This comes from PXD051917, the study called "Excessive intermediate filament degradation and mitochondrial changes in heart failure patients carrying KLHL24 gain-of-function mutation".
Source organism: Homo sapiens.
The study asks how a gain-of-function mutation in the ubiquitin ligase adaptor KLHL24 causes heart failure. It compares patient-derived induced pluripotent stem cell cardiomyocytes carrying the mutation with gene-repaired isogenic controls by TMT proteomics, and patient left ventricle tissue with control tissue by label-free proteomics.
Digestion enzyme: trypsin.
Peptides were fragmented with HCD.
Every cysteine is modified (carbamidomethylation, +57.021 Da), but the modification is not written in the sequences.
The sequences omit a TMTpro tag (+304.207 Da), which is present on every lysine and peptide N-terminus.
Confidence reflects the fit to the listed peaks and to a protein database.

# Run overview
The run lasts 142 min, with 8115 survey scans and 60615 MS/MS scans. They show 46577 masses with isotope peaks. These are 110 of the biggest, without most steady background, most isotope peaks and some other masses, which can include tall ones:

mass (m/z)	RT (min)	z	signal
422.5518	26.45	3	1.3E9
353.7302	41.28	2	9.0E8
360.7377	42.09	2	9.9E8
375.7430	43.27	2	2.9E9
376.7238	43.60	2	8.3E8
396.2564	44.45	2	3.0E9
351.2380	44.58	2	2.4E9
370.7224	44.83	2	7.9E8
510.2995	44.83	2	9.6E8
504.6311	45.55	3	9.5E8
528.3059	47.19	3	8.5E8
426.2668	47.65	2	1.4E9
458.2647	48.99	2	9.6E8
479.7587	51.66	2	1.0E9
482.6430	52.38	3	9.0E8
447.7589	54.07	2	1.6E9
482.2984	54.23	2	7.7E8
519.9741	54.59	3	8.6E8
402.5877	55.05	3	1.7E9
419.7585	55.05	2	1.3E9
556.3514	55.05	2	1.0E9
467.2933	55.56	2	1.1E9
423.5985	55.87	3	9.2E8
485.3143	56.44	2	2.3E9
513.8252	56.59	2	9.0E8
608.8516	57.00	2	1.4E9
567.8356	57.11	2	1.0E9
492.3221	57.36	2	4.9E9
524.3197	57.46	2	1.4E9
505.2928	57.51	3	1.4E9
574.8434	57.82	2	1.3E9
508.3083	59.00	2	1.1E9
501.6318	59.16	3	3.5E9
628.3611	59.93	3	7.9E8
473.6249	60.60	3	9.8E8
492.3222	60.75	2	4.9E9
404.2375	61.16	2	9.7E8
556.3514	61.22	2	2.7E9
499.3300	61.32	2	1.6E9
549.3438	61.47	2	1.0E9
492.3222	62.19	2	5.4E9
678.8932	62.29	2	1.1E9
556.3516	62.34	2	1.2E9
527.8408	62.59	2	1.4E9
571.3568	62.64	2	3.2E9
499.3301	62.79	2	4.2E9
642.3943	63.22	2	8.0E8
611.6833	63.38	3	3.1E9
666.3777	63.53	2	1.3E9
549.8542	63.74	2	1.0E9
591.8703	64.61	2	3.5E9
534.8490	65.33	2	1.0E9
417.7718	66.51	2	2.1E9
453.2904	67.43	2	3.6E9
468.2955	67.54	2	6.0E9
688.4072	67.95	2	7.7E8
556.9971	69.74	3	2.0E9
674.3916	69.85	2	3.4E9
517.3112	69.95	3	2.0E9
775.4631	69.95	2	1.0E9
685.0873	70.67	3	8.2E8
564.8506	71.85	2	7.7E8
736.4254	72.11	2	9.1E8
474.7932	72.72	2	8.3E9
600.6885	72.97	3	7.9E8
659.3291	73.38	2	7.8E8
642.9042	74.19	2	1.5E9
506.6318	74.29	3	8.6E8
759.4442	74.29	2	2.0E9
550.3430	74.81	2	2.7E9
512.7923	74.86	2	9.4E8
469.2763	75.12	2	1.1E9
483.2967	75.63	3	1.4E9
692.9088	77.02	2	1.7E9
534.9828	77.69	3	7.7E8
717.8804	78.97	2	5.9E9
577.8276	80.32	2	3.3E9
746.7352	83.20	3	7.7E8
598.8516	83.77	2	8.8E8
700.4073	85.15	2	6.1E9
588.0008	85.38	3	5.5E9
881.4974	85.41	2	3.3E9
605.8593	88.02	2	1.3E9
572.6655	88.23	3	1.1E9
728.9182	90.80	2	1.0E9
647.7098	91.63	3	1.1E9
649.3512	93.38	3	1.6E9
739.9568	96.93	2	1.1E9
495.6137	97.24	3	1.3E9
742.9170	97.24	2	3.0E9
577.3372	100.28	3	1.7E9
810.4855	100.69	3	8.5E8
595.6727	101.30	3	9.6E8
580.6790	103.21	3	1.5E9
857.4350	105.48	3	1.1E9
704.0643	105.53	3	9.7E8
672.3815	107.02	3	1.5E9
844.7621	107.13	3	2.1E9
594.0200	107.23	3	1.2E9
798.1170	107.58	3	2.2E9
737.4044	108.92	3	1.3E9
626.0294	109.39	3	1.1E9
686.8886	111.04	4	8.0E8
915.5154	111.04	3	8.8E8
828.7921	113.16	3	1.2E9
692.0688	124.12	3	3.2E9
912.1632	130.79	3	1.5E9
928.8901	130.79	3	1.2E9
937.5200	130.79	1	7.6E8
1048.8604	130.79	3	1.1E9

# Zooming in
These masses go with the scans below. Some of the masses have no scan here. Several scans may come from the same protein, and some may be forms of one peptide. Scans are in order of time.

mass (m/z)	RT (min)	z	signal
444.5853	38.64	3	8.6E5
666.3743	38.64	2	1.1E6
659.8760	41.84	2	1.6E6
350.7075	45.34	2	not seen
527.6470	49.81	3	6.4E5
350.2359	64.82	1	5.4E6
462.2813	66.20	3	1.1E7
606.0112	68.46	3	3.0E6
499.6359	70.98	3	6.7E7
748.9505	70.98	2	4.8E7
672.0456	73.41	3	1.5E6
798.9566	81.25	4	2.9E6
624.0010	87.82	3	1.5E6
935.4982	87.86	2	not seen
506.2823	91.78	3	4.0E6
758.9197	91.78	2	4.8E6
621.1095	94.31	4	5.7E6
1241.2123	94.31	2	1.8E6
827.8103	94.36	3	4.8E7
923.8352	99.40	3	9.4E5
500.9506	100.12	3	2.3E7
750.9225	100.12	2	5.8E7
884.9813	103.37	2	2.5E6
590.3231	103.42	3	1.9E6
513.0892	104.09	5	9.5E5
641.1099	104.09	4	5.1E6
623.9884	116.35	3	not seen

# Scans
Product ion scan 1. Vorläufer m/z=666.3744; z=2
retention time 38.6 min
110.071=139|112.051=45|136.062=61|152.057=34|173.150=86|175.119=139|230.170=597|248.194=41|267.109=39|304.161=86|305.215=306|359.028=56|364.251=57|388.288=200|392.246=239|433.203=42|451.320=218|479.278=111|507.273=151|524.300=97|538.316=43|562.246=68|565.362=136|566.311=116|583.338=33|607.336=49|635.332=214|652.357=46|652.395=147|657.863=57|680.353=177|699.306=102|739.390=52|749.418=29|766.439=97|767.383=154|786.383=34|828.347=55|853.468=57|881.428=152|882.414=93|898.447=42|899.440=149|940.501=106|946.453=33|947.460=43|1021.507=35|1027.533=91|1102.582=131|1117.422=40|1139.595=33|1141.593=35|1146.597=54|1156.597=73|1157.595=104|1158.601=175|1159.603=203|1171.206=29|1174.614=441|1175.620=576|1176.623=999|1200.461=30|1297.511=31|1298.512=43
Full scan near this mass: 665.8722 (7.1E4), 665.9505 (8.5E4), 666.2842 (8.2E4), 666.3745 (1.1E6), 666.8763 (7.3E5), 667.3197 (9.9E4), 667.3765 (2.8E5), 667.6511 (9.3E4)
Proposed sequence: SSSNSNK
Confidence in the match: near certain
Ion assignments:
m/z 305.215: whole tag
m/z 364.251: a1
m/z 392.246: b1
m/z 451.320: y1
m/z 479.278: b2
m/z 538.316: a3
m/z 565.362: y2
m/z 566.311: b3
m/z 652.357: a4
m/z 652.395: y3
m/z 657.863: precursor-NH3^2
m/z 680.353: b4
m/z 739.390: a5
m/z 749.418: y4-NH3
m/z 766.439: y4
m/z 767.383: b5
m/z 853.468: y5
m/z 881.428: b6
m/z 940.501: y6
Likely co-fragmented peptide: SDQPM(ox)CEEHEEER, charge 3, m/z 665.95; its peaks: y1 175.119, y2 304.161, y3 433.203, b2 507.273, y4 562.246, b3 635.332, y5 699.306, y6 828.347, y8 1117.422

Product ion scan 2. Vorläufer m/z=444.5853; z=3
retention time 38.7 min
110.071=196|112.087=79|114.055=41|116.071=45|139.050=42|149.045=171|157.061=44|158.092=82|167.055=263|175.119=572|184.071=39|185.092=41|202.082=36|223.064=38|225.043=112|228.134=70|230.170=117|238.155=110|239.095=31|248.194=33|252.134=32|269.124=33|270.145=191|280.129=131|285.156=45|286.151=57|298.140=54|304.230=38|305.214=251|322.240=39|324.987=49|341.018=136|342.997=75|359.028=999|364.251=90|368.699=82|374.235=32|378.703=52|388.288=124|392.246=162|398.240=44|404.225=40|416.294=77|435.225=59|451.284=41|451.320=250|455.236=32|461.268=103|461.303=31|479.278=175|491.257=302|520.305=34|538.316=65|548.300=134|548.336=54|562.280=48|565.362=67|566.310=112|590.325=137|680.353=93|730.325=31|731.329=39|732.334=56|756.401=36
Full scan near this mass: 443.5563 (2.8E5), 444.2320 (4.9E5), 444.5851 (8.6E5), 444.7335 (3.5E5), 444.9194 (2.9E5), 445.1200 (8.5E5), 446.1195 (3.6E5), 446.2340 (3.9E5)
The same neutral mass as scan 1, in a different charge state and at about the same time. The peaks in common include scan 1's b1, b2, b3, b4, y1 and y2.
Proposed sequence: SSSNSNK
Confidence in the match: near certain
Ion assignments:
m/z 305.214: whole tag
m/z 364.251: a1
m/z 392.246: b1
m/z 451.284: a2
m/z 451.320: y1
m/z 461.268: b2-H2O
m/z 479.278: b2
m/z 538.316: a3
m/z 548.300: b3-H2O
m/z 548.336: y2-NH3
m/z 565.362: y2
m/z 566.310: b3
m/z 680.353: b4

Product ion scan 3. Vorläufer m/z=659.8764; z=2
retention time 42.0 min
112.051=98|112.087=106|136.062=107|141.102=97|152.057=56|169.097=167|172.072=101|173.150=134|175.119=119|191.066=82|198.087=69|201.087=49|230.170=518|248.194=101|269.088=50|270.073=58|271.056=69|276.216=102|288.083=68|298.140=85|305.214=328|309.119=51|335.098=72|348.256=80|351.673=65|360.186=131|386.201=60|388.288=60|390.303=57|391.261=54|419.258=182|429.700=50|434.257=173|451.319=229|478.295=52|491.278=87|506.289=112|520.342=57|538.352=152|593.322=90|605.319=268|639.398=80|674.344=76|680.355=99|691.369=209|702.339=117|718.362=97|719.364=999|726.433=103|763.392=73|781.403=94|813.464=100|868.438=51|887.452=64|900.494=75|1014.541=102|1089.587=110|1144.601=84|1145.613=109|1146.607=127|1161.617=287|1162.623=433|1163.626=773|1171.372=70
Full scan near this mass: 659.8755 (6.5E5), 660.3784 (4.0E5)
Proposed sequence: NSSSTSK
Confidence in the match: near certain
Ion assignments:
m/z 305.214: whole tag
m/z 391.261: a1
m/z 419.258: b1
m/z 451.319: y1
m/z 478.295: a2
m/z 506.289: b2
m/z 520.342: y2-H2O
m/z 538.352: y2
m/z 593.322: b3
m/z 639.398: y3
m/z 680.355: b4
m/z 726.433: y4
m/z 763.392: b5-H2O
m/z 781.403: b5
m/z 813.464: y5
m/z 868.438: b6
m/z 900.494: y6

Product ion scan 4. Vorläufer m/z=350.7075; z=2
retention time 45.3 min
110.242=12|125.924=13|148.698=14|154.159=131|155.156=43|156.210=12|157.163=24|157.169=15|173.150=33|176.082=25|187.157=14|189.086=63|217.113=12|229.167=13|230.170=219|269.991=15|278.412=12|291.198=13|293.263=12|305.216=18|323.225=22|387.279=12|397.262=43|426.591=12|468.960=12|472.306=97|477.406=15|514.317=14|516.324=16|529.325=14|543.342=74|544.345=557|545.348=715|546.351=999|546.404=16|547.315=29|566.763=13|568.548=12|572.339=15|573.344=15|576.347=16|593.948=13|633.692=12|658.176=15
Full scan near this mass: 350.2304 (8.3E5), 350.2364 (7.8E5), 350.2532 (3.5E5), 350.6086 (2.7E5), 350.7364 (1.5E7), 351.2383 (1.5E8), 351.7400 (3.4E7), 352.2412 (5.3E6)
Proposed sequence: no confident match

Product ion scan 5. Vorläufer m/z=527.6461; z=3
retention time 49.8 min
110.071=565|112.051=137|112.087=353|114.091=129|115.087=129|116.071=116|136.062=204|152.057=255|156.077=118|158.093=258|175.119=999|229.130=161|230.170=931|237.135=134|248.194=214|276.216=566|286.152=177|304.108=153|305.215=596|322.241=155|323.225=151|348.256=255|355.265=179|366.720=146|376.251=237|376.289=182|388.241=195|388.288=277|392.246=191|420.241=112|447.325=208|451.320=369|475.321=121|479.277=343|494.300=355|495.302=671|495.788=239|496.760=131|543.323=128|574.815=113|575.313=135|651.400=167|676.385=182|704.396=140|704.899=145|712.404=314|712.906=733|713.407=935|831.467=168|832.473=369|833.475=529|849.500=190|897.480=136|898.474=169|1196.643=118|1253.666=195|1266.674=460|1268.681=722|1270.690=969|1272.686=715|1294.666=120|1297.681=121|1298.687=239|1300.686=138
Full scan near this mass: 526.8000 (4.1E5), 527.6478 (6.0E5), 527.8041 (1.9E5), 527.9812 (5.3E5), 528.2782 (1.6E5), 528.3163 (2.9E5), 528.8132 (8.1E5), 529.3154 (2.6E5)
Proposed sequence: SSPRPTAEK
Confidence in the match: likely
Ion assignments:
m/z 112.087: imm R-NH3
m/z 305.215: whole tag
m/z 366.720: b4^2
m/z 392.246: b1
m/z 451.320: y1
m/z 479.277: b2
m/z 494.300: y6-H2O^2
m/z 543.323: y7-NH3^2
m/z 651.400: y3
m/z 832.473: y5-NH3
m/z 849.500: y5

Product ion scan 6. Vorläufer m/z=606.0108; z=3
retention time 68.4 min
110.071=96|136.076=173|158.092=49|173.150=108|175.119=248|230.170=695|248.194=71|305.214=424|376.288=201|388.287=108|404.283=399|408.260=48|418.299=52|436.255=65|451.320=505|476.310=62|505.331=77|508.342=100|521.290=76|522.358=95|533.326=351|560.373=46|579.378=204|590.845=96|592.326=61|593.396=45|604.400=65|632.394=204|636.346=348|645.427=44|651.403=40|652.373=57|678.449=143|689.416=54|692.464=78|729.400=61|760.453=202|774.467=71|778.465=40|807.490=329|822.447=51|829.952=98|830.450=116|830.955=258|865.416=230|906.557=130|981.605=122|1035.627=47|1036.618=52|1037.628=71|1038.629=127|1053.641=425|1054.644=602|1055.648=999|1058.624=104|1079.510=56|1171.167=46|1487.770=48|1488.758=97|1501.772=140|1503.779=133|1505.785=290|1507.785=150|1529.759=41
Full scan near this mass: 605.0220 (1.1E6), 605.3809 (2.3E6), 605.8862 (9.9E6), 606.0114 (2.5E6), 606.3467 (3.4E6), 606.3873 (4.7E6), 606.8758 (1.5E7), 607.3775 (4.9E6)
Proposed sequence: KVDNDYNALR
Confidence in the match: near certain
Ion assignments:
m/z 136.076: imm Y
m/z 158.092: y1-NH3
m/z 175.119: y1
m/z 305.214: whole tag
m/z 476.310: b3^2
m/z 533.326: b4^2
m/z 590.845: b5^2
m/z 636.346: y5
m/z 729.400: b7^2
m/z 865.416: y7
m/z 1079.510: y9

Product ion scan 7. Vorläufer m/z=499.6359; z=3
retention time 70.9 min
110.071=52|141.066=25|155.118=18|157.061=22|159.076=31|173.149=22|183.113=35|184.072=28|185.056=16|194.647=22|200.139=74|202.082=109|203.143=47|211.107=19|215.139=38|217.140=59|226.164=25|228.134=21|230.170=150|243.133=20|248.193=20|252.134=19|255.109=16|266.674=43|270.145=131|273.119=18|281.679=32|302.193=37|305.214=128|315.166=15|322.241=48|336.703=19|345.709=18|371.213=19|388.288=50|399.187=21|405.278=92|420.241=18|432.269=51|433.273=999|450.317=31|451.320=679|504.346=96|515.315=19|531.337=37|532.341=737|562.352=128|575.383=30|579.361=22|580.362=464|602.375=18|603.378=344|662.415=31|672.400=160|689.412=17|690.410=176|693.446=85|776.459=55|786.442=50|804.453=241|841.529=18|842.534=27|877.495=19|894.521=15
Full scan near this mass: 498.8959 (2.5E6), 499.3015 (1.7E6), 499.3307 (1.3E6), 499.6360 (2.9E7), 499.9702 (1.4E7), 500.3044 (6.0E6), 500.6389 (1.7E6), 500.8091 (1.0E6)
Proposed sequence: QVASNLEK
Confidence in the match: near certain
Ion assignments:
m/z 141.066: int. AS-H2O
m/z 159.076: int. AS
m/z 184.072: int. SN-H2O
m/z 200.139: int. NL-CO
m/z 202.082: int. SN
m/z 215.139: int. LE-CO
m/z 226.164: y1^2
m/z 228.134: int. NL
m/z 243.133: int. LE
m/z 255.109: int. ASN-H2O
m/z 273.119: int. ASN
m/z 281.679: y2-H2O^2
m/z 305.214: whole tag
m/z 315.166: int. SNL
m/z 405.278: a1
m/z 433.273: b1
m/z 451.320: y1
m/z 504.346: a2
m/z 515.315: b2-NH3
m/z 532.341: b2
m/z 562.352: y2-H2O
m/z 575.383: a3
m/z 580.362: y2
m/z 603.378: b3
m/z 662.415: a4
m/z 672.400: b4-H2O
m/z 690.410: b4
m/z 693.446: y3
m/z 776.459: a5
m/z 786.442: b5-H2O
m/z 804.453: b5
m/z 877.495: y5-NH3
m/z 894.521: y5

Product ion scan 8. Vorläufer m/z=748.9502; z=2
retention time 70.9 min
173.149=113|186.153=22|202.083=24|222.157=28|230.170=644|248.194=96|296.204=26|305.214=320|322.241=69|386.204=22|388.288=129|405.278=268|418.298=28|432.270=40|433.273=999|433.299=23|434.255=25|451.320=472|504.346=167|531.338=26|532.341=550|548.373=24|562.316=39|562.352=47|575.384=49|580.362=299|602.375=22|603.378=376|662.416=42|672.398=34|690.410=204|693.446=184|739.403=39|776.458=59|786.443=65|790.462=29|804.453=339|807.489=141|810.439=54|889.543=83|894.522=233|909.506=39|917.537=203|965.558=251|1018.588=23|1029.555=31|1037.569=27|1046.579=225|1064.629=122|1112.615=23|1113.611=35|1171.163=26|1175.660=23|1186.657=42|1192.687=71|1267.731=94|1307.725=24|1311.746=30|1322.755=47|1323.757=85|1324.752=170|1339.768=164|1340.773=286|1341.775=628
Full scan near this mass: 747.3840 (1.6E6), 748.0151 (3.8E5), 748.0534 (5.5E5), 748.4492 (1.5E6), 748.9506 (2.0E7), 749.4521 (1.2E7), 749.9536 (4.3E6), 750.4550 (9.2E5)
The same neutral mass as scan 7, at another charge and at about the same time. Shared peaks include scan 7's b2, b3, b4, b5, y1, y2, y3 and y5.
Proposed sequence: QVASNLEK
Confidence in the match: near certain
Ion assignments:
m/z 202.083: int. SN
m/z 305.214: whole tag
m/z 386.204: int. ASNL
m/z 405.278: a1
m/z 433.273: b1
m/z 451.320: y1
m/z 504.346: a2
m/z 532.341: b2
m/z 562.352: y2-H2O
m/z 575.384: a3
m/z 580.362: y2
m/z 603.378: b3
m/z 662.416: a4
m/z 672.398: b4-H2O
m/z 690.410: b4
m/z 693.446: y3
m/z 776.458: a5
m/z 786.443: b5-H2O
m/z 790.462: y4-NH3
m/z 804.453: b5
m/z 807.489: y4
m/z 889.543: a6
m/z 894.522: y5
m/z 917.537: b6
m/z 965.558: y6
m/z 1018.588: a7
m/z 1029.555: b7-NH3
m/z 1046.579: b7
m/z 1064.629: y7

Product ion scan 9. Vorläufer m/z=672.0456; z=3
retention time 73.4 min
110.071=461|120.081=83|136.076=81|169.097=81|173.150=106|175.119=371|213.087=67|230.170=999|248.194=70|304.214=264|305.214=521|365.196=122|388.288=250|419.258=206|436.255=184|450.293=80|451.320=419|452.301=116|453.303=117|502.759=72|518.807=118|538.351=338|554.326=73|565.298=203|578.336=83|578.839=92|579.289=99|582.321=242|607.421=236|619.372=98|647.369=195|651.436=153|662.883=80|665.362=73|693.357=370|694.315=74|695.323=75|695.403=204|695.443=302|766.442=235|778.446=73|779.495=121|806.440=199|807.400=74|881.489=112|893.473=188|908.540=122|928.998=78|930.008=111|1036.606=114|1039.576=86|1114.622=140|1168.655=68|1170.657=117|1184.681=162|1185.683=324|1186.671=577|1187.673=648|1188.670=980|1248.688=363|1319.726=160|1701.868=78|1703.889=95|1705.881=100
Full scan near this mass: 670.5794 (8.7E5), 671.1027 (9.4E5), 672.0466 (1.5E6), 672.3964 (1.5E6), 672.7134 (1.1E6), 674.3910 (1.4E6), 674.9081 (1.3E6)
Proposed sequence: NYLAPDATAADKR
Confidence in the match: near certain
Ion assignments:
m/z 136.076: imm Y
m/z 175.119: y1
m/z 304.214: y2^2
m/z 305.214: whole tag
m/z 419.258: b1
m/z 518.807: y7^2
m/z 554.326: a2
m/z 565.298: b2-NH3
m/z 582.321: b2
m/z 607.421: y2
m/z 619.372: int. ADK
m/z 695.403: b3
m/z 766.442: b4
m/z 1036.606: y7
m/z 1248.688: y9
m/z 1319.726: y10

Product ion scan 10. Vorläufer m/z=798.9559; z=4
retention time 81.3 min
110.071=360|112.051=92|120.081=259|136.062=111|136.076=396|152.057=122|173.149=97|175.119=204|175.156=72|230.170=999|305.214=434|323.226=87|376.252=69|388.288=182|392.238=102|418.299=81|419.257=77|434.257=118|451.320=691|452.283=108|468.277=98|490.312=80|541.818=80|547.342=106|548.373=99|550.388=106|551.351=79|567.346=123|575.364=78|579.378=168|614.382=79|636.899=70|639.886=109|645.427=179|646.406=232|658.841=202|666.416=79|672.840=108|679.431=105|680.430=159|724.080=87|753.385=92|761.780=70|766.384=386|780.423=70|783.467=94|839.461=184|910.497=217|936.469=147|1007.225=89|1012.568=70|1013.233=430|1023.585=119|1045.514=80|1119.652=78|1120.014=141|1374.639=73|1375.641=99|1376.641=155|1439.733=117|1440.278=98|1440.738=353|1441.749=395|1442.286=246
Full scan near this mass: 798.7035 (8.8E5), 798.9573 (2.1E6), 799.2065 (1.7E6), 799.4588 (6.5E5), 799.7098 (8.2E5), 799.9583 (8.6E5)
Proposed sequence: NKQGLETDNKELACEVK
Confidence in the match: near certain
Ion assignments:
m/z 305.214: whole tag
m/z 419.257: b1
m/z 451.320: y1
m/z 490.312: b3^2
m/z 550.388: y2
m/z 575.364: b5^2
m/z 639.886: b6^2
m/z 679.431: y3
m/z 724.080: b11^3
m/z 761.780: b12^3
m/z 839.461: y4
m/z 910.497: y5
m/z 1023.585: y6

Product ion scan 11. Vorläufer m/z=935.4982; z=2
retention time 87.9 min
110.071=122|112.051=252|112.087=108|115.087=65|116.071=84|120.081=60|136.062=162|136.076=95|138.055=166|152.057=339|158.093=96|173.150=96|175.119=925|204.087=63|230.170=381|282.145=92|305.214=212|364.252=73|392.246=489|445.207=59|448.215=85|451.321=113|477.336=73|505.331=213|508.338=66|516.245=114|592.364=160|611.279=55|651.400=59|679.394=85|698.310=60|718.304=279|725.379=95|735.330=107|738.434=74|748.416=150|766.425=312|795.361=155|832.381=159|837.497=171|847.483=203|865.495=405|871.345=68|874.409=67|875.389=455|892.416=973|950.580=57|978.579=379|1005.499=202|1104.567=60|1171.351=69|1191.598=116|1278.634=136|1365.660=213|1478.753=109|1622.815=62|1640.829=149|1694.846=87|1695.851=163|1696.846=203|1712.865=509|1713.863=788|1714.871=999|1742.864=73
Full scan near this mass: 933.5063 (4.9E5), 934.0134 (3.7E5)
Proposed sequence: SLSSSVLPPSYASDR
Confidence in the match: near certain
Ion assignments:
m/z 112.087: imm R-NH3
m/z 136.076: imm Y
m/z 158.093: y1-NH3
m/z 175.119: y1
m/z 282.145: int. PPS
m/z 305.214: whole tag
m/z 364.252: a1
m/z 392.246: b1
m/z 445.207: int. PPSY
m/z 448.215: y4
m/z 477.336: a2
m/z 505.331: b2
m/z 516.245: int. PPSYA
m/z 592.364: b3
m/z 611.279: y5
m/z 651.400: a4
m/z 679.394: b4
m/z 698.310: y6
m/z 738.434: a5
m/z 748.416: b5-H2O
m/z 766.425: b5
m/z 795.361: y7
m/z 837.497: a6
m/z 847.483: b6-H2O
m/z 865.495: b6
m/z 874.409: y8-H2O
m/z 875.389: y8-NH3
m/z 892.416: y8
m/z 950.580: a7
m/z 978.579: b7
m/z 1005.499: y9
m/z 1104.567: y10
m/z 1191.598: y11
m/z 1278.634: y12
m/z 1365.660: y13
m/z 1478.753: y14

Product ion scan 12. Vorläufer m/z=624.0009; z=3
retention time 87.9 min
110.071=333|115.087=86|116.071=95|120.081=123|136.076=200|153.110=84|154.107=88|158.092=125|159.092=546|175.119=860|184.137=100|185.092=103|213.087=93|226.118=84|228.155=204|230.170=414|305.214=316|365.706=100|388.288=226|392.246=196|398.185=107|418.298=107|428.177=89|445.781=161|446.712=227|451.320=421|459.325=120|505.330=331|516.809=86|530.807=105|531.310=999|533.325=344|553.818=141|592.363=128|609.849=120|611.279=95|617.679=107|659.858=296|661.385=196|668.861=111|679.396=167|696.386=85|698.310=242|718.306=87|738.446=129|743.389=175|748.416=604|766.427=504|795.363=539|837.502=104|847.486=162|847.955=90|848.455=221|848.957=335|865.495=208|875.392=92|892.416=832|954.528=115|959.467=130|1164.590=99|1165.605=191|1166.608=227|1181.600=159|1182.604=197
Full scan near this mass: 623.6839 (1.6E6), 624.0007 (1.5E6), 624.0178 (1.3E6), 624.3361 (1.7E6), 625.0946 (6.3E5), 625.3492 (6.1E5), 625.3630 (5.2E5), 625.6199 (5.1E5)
Same neutral mass as scan 11, in a different charge state and at about the same time. Shared peaks include that scan's b4, b5, b6, y1, y5, y6, y7 and y8.
Proposed sequence: SLSSSVLPPSYASDR
Confidence in the match: near certain
Ion assignments:
m/z 136.076: imm Y
m/z 158.092: y1-NH3
m/z 175.119: y1
m/z 185.092: int. PS
m/z 305.214: whole tag
m/z 392.246: b1
m/z 398.185: y7^2
m/z 446.712: y8^2
m/z 505.330: b2
m/z 592.363: b3
m/z 611.279: y5
m/z 661.385: b4-H2O
m/z 679.396: b4
m/z 698.310: y6
m/z 748.416: b5-H2O
m/z 766.427: b5
m/z 795.363: y7
m/z 837.502: a6
m/z 847.486: b6-H2O
m/z 865.495: b6
m/z 875.392: y8-NH3
m/z 892.416: y8

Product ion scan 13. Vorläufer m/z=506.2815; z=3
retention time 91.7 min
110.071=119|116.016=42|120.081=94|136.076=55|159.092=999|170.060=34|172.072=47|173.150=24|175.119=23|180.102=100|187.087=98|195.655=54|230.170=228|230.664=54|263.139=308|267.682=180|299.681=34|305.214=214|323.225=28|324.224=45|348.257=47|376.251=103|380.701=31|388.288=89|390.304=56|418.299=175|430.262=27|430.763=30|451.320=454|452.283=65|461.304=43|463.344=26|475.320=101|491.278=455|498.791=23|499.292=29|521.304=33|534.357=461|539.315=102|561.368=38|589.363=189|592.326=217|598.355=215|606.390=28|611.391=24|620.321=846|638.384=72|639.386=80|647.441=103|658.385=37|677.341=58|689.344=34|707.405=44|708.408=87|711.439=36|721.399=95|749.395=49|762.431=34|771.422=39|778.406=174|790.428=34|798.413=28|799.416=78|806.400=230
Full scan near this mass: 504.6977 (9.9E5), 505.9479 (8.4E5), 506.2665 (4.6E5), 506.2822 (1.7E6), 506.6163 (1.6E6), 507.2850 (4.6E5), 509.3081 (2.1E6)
Proposed sequence: ADEWLM(ox)K
Confidence in the match: near certain
Ion assignments:
m/z 159.092: imm W
m/z 267.682: y2-CH4SO^2
m/z 299.681: y2^2
m/z 305.214: whole tag
m/z 348.257: a1
m/z 376.251: b1
m/z 451.320: y1
m/z 491.278: b2
m/z 534.357: y2-CH4SO
m/z 592.326: a3
m/z 598.355: y2
m/z 620.321: b3
m/z 647.441: y3-CH4SO
m/z 711.439: y3
m/z 778.406: a4
m/z 806.400: b4

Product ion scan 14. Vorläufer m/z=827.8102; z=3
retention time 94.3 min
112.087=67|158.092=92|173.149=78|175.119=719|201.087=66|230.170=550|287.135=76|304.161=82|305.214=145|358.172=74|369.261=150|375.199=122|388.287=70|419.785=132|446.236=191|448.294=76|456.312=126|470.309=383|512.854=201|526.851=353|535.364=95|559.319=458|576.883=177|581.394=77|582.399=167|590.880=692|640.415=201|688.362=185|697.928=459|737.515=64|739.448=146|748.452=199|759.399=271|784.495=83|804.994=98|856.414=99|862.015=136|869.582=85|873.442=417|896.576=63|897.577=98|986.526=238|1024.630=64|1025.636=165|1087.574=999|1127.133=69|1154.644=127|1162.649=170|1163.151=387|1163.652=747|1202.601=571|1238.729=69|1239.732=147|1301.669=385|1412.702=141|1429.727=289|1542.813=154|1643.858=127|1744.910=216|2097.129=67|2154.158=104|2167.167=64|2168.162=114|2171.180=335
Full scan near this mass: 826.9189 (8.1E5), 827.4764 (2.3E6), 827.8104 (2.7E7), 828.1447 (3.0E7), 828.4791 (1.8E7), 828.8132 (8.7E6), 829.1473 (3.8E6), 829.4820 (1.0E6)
Proposed sequence: KTTLQVDTLNAELAAER
Confidence in the match: near certain
Ion assignments:
m/z 112.087: imm R-NH3
m/z 158.092: y1-NH3
m/z 175.119: y1
m/z 201.087: int. AE
m/z 287.135: y2-NH3
m/z 304.161: y2
m/z 305.214: whole tag
m/z 358.172: y3-NH3
m/z 369.261: b1^2
m/z 375.199: y3
m/z 419.785: b2^2
m/z 446.236: y4
m/z 470.309: b3^2
m/z 526.851: b4^2
m/z 559.319: y5
m/z 590.880: b5^2
m/z 640.415: b6^2
m/z 688.362: y6
m/z 697.928: b7^2
m/z 737.515: b1
m/z 739.448: b8-H2O^2
m/z 748.452: b8^2
m/z 759.399: y7
m/z 804.994: b9^2
m/z 856.414: y8-NH3
m/z 862.015: b10^2
m/z 873.442: y8
m/z 986.526: y9
m/z 1087.574: y10
m/z 1202.601: y11
m/z 1301.669: y12
m/z 1412.702: y13-NH3
m/z 1429.727: y13
m/z 1542.813: y14
m/z 1643.858: y15
m/z 1744.910: y16

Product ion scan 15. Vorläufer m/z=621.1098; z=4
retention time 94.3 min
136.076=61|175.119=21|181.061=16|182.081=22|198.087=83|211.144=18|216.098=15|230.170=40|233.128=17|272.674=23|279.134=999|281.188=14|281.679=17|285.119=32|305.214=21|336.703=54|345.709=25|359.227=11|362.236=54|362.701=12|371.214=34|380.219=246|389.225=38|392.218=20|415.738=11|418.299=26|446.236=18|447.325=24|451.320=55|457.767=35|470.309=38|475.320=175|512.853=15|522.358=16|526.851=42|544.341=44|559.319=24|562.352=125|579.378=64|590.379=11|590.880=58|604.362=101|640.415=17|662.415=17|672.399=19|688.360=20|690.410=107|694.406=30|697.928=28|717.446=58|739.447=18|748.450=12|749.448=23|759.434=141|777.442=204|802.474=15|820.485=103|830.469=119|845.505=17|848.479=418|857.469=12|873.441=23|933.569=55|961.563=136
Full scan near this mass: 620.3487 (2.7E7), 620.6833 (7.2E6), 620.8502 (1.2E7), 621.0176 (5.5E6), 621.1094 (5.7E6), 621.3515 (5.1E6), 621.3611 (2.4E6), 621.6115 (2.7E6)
Same neutral mass as scan 14, at another charge and at about the same time. Shared peaks include scan 14's b6^2, b7^2, b8^2, y1, y4, y5, y6 and y8.
Proposed sequence: KTTLQVDTLNAELAAER
Confidence in the match: very likely
Ion assignments:
m/z 175.119: y1
m/z 305.214: whole tag
m/z 446.236: y4
m/z 470.309: b3^2
m/z 526.851: b4^2
m/z 559.319: y5
m/z 590.880: b5^2
m/z 640.415: b6^2
m/z 688.360: y6
m/z 697.928: b7^2
m/z 739.447: b8-H2O^2
m/z 748.450: b8^2
m/z 873.441: y8
Likely co-fragmented peptide: LGELQSAYDGAK, charge 3, m/z 620.68; its peaks: y1 451.320, b2 475.320, y2 522.358, y3 579.378, b3 604.362, y4 694.406, b4 717.446, b5 845.505, y5 857.469

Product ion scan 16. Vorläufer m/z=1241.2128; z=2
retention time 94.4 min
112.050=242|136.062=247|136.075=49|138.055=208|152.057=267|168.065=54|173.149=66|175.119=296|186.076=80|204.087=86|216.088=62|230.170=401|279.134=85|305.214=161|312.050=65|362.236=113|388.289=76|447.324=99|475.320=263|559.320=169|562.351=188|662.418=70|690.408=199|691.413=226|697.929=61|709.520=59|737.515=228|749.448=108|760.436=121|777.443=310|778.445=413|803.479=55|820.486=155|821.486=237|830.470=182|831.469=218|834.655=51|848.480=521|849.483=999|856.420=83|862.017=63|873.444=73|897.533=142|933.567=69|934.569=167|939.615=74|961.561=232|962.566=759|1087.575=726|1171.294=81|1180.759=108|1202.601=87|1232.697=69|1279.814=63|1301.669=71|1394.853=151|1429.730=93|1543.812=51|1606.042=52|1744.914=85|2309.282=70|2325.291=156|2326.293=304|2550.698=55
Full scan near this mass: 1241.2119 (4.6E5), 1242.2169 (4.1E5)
The same neutral mass as scan 15, at another charge and at about the same time. The peaks in common include scan 15's y1, y5 and y8.
Proposed sequence: KTTLQVDTLNAELAAER
Confidence in the match: near certain
Ion assignments:
m/z 175.119: y1
m/z 305.214: whole tag
m/z 559.320: y5
m/z 709.520: a1
m/z 737.515: b1
m/z 856.420: y8-NH3
m/z 862.017: b10^2
m/z 873.444: y8
m/z 897.533: b11^2
m/z 939.615: b3
m/z 1087.575: y10
m/z 1180.759: b5
m/z 1202.601: y11
m/z 1232.697: precursor-NH3^2
m/z 1279.814: b6
m/z 1301.669: y12
m/z 1394.853: b7
m/z 1429.730: y13
m/z 1744.914: y16

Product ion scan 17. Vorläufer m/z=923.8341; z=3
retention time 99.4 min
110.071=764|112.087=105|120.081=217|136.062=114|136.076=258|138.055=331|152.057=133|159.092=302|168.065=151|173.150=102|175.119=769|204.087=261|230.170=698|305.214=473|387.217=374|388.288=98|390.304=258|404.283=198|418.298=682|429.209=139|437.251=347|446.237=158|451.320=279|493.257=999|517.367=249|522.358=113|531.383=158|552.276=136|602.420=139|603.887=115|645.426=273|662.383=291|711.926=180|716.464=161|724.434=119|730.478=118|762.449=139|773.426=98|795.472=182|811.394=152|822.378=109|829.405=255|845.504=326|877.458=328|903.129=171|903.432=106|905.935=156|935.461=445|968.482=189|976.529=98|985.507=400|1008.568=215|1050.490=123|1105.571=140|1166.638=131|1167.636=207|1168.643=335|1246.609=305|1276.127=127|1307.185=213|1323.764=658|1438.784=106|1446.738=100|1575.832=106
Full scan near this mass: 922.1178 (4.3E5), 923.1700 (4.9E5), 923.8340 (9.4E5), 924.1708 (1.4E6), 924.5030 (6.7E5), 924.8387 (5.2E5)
Proposed sequence: GGLKIESETPVDLASSMPSSR
Confidence in the match: very likely
Ion assignments:
m/z 112.087: imm R-NH3
m/z 175.119: y1
m/z 305.214: whole tag
m/z 429.209: y4-NH3
m/z 446.237: y4
m/z 603.887: b6^2
m/z 711.926: b8^2
m/z 762.449: b9^2
m/z 822.378: y8
m/z 903.432: y17^2
m/z 935.461: y9
m/z 1050.490: y10
m/z 1246.609: y12
Likely co-fragmented peptide: LVQAEYWHDPIKEDVYR, charge 3, m/z 923.83; its peaks: y3 437.251, b2 517.367, y4 552.276, b3 645.426, b4 716.464, b5 845.504, b6 1008.568, y8 1323.764, y9 1438.784, b9 1446.738

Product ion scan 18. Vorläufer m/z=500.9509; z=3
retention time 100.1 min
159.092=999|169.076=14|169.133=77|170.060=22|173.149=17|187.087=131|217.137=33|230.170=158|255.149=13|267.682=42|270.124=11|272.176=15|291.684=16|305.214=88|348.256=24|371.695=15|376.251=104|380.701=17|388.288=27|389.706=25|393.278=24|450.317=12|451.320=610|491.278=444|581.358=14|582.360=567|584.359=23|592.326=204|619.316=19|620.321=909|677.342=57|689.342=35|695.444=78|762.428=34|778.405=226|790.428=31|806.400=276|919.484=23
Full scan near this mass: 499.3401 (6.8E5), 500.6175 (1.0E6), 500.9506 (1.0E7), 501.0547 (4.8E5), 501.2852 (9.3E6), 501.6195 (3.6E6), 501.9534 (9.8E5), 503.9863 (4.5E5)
Relative to scan 13, this peptide measures about 15.99 Da lighter. Recurring here: scan 13's b1, b2, b3, b4 and y1. Shifted by that mass, divided by the ion's charge: that scan's y2 to 582.360, y2^2 to 291.684, y3 to 695.444.
Proposed sequence: ADEWLMK
Confidence in the match: near certain
Ion assignments:
m/z 159.092: imm W
m/z 291.684: y2^2
m/z 305.214: whole tag
m/z 348.256: a1
m/z 376.251: b1
m/z 451.320: y1
m/z 491.278: b2
m/z 582.360: y2
m/z 592.326: a3
m/z 620.321: b3
m/z 695.444: y3
m/z 778.405: a4
m/z 806.400: b4
m/z 919.484: b5

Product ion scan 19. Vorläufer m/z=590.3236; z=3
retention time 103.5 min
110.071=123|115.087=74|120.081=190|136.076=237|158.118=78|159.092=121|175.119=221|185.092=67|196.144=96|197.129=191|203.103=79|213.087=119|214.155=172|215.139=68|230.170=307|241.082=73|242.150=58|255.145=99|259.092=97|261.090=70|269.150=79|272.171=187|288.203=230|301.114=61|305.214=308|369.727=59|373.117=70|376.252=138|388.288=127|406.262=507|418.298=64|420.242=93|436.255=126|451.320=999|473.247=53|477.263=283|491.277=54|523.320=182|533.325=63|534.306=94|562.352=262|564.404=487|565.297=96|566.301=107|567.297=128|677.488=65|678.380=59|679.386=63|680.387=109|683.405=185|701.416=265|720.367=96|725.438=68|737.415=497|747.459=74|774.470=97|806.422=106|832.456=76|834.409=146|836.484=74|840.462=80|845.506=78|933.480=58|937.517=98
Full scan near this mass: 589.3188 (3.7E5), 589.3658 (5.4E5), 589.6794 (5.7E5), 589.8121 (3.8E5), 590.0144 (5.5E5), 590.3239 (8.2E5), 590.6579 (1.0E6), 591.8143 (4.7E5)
Proposed sequence: AFVDVVNGEYVPR
Confidence in the match: near certain
Ion assignments:
m/z 120.081: imm F
m/z 136.076: imm Y
m/z 175.119: y1
m/z 255.145: y2-NH3
m/z 272.171: y2
m/z 301.114: int. NGE
m/z 305.214: whole tag
m/z 376.252: b1
m/z 523.320: b2
m/z 534.306: y4
m/z 720.367: y6
m/z 737.415: b4
m/z 834.409: y7
m/z 836.484: b5
m/z 933.480: y8

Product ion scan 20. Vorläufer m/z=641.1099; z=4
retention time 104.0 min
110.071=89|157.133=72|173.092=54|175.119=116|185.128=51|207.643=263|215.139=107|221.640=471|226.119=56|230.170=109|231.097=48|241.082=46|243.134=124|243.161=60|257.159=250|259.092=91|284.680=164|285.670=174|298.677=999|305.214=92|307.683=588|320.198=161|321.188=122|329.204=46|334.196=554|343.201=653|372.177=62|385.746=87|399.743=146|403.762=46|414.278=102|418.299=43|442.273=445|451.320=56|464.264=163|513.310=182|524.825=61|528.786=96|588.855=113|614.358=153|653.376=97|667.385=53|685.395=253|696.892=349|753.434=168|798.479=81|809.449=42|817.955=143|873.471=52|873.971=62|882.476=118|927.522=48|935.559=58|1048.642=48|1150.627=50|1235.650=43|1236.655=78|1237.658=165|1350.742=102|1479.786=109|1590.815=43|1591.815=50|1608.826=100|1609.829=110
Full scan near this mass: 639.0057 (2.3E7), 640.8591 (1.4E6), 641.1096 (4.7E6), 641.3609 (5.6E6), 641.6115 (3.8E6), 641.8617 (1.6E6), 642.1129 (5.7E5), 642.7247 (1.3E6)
Proposed sequence: HATALEELSEQLEQAKR
Confidence in the match: near certain
Ion assignments:
m/z 110.071: imm H
m/z 157.133: int. AL-CO
m/z 173.092: int. AT
m/z 175.119: y1
m/z 185.128: int. AL
m/z 215.139: int. LE-CO
m/z 221.640: b1^2
m/z 231.097: int. EE-CO
m/z 241.082: int. EE-H2O
m/z 243.134: int. LE
m/z 257.159: b2^2
m/z 259.092: int. EE
m/z 298.677: b3-H2O^2
m/z 305.214: whole tag
m/z 307.683: b3^2
m/z 334.196: b4-H2O^2
m/z 343.201: b4^2
m/z 372.177: int. LEE
m/z 399.743: b5^2
m/z 403.762: y4^2
m/z 414.278: a1
m/z 442.273: b1
m/z 464.264: b6^2
m/z 513.310: b2
m/z 524.825: y6^2
m/z 528.786: b7^2
m/z 588.855: y7^2
m/z 614.358: b3
m/z 653.376: y8^2
m/z 667.385: b4-H2O
m/z 685.395: b4
m/z 696.892: y9^2
m/z 753.434: y10^2
m/z 798.479: b5
m/z 809.449: y11-NH3^2
m/z 817.955: y11^2
m/z 873.471: y12-H2O^2
m/z 873.971: y12-NH3^2
m/z 882.476: y12^2
m/z 927.522: b6
m/z 935.559: y5
m/z 1048.642: y6
m/z 1609.829: b12-NH3

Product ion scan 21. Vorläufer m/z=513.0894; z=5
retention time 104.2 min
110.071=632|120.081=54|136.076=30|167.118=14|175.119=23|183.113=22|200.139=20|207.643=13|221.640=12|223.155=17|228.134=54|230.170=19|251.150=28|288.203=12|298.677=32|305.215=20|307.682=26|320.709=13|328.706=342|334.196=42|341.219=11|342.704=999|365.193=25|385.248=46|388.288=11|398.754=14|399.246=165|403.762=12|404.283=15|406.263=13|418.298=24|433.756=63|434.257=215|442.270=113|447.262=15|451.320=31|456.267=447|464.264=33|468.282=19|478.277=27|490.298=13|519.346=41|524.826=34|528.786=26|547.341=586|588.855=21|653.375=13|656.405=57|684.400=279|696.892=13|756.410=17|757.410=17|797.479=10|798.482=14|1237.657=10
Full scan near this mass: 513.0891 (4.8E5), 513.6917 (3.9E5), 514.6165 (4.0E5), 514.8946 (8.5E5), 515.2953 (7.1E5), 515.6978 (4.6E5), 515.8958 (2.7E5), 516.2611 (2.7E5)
Same neutral mass as scan 20, in a different charge state and at about the same time. Shared peaks include that scan's b6^2, b7^2, y1, y4^2, y6^2, y7^2, y8^2 and y9^2.
Proposed sequence: HATALEELSEQLEQAKR
Confidence in the match: near certain
Ion assignments:
m/z 110.071: imm H
m/z 175.119: y1
m/z 221.640: b1^2
m/z 298.677: b3-H2O^2
m/z 305.215: whole tag
m/z 307.682: b3^2
m/z 334.196: b4-H2O^2
m/z 403.762: y4^2
m/z 442.270: b1
m/z 464.264: b6^2
m/z 468.282: y5^2
m/z 524.826: y6^2
m/z 528.786: b7^2
m/z 588.855: y7^2
m/z 653.375: y8^2
m/z 696.892: y9^2
m/z 798.482: b5

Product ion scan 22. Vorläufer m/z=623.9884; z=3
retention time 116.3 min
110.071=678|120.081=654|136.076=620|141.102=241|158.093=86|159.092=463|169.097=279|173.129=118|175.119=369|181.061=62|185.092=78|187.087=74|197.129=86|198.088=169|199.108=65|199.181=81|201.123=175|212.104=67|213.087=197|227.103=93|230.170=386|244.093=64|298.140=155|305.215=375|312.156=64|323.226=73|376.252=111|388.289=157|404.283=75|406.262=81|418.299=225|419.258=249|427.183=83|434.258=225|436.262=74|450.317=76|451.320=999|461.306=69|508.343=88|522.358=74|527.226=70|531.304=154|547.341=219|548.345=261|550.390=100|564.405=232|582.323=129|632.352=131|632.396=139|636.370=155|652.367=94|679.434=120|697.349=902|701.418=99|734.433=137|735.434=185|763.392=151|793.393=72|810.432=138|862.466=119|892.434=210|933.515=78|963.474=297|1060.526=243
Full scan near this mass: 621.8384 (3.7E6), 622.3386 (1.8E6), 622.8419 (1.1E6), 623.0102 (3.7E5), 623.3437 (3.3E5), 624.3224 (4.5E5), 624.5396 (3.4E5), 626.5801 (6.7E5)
Proposed sequence: NYDIPAEMTGLWR
Confidence in the match: near certain
Ion assignments:
m/z 136.076: imm Y
m/z 158.093: y1-NH3
m/z 159.092: imm W
m/z 175.119: y1
m/z 298.140: int. PAE
m/z 305.215: whole tag
m/z 419.258: b1
m/z 531.304: y4
m/z 582.323: b2
m/z 632.352: y5
m/z 697.349: b3
m/z 763.392: y6
m/z 810.432: b4
m/z 892.434: y7
m/z 963.474: y8
m/z 1060.526: y9

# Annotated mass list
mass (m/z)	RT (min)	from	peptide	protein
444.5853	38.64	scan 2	SSSNSNK	AFF4
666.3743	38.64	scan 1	SSSNSNK	AFF4
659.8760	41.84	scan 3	NSSSTSK	AFF4
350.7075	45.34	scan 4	unlabelled	-
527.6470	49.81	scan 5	SSPRPTAEK (uncertain)	AFF4, if the peptide is right
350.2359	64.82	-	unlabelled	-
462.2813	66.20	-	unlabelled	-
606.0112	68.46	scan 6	KVDNDYNALR	URI1
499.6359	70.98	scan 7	QVASNLEK	MYH10
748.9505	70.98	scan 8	QVASNLEK	MYH10
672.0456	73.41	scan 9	NYLAPDATAADKR	AFF4
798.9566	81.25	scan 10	NKQGLETDNKELACEVK	MYH10
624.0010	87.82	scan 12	SLSSSVLPPSYASDR	ALKBH5
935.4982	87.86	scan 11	SLSSSVLPPSYASDR	ALKBH5
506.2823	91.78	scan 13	ADEWLM(ox)K	MYH10 (or a close relative)
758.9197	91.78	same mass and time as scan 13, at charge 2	ADEWLM(ox)K	MYH10 (or a close relative)
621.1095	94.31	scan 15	KTTLQVDTLNAELAAER	MYH10
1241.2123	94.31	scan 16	KTTLQVDTLNAELAAER	MYH10
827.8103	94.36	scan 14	KTTLQVDTLNAELAAER	MYH10
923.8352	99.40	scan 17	GGLKIESETPVDLASSMPSSR	AFF4
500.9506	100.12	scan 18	ADEWLMK	MYH10 (or a close relative)
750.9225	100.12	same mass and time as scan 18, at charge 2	ADEWLMK	MYH10 (or a close relative)
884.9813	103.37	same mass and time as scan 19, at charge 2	AFVDVVNGEYVPR	URI1
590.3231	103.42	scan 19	AFVDVVNGEYVPR	URI1
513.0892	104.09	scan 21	HATALEELSEQLEQAKR	MYH10
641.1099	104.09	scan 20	HATALEELSEQLEQAKR	MYH10
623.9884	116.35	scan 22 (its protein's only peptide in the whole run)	NYDIPAEMTGLWR	CLIC5 (rests on one peptide)

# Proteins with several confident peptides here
- Scans 1, 2, 3, 9 and 17: 4 peptides of AF4/FMR2 family member 4 (AFF4, Q9UHB7). These scans cover residues 580-600, 843-849, 857-863 and 985-997 of its 1163 residues. Scan 5 may belong here too.
- Scans 6 and 19: 2 peptides of Unconventional prefoldin RPB5 interactor 1 (URI1, O94763). These scans cover residues 53-62 and 394-406 of its 535 residues.
- Scans 7, 8, 10, 13, 14, 15, 16, 18, 20 and 21: 5 peptides of Myosin-10 (MYH10, P35580). These scans cover residues 588-594, 1201-1217, 1225-1241, 1441-1448 and 1761-1777 of its 1976 residues. 1 of the peptides could also come from a close relative.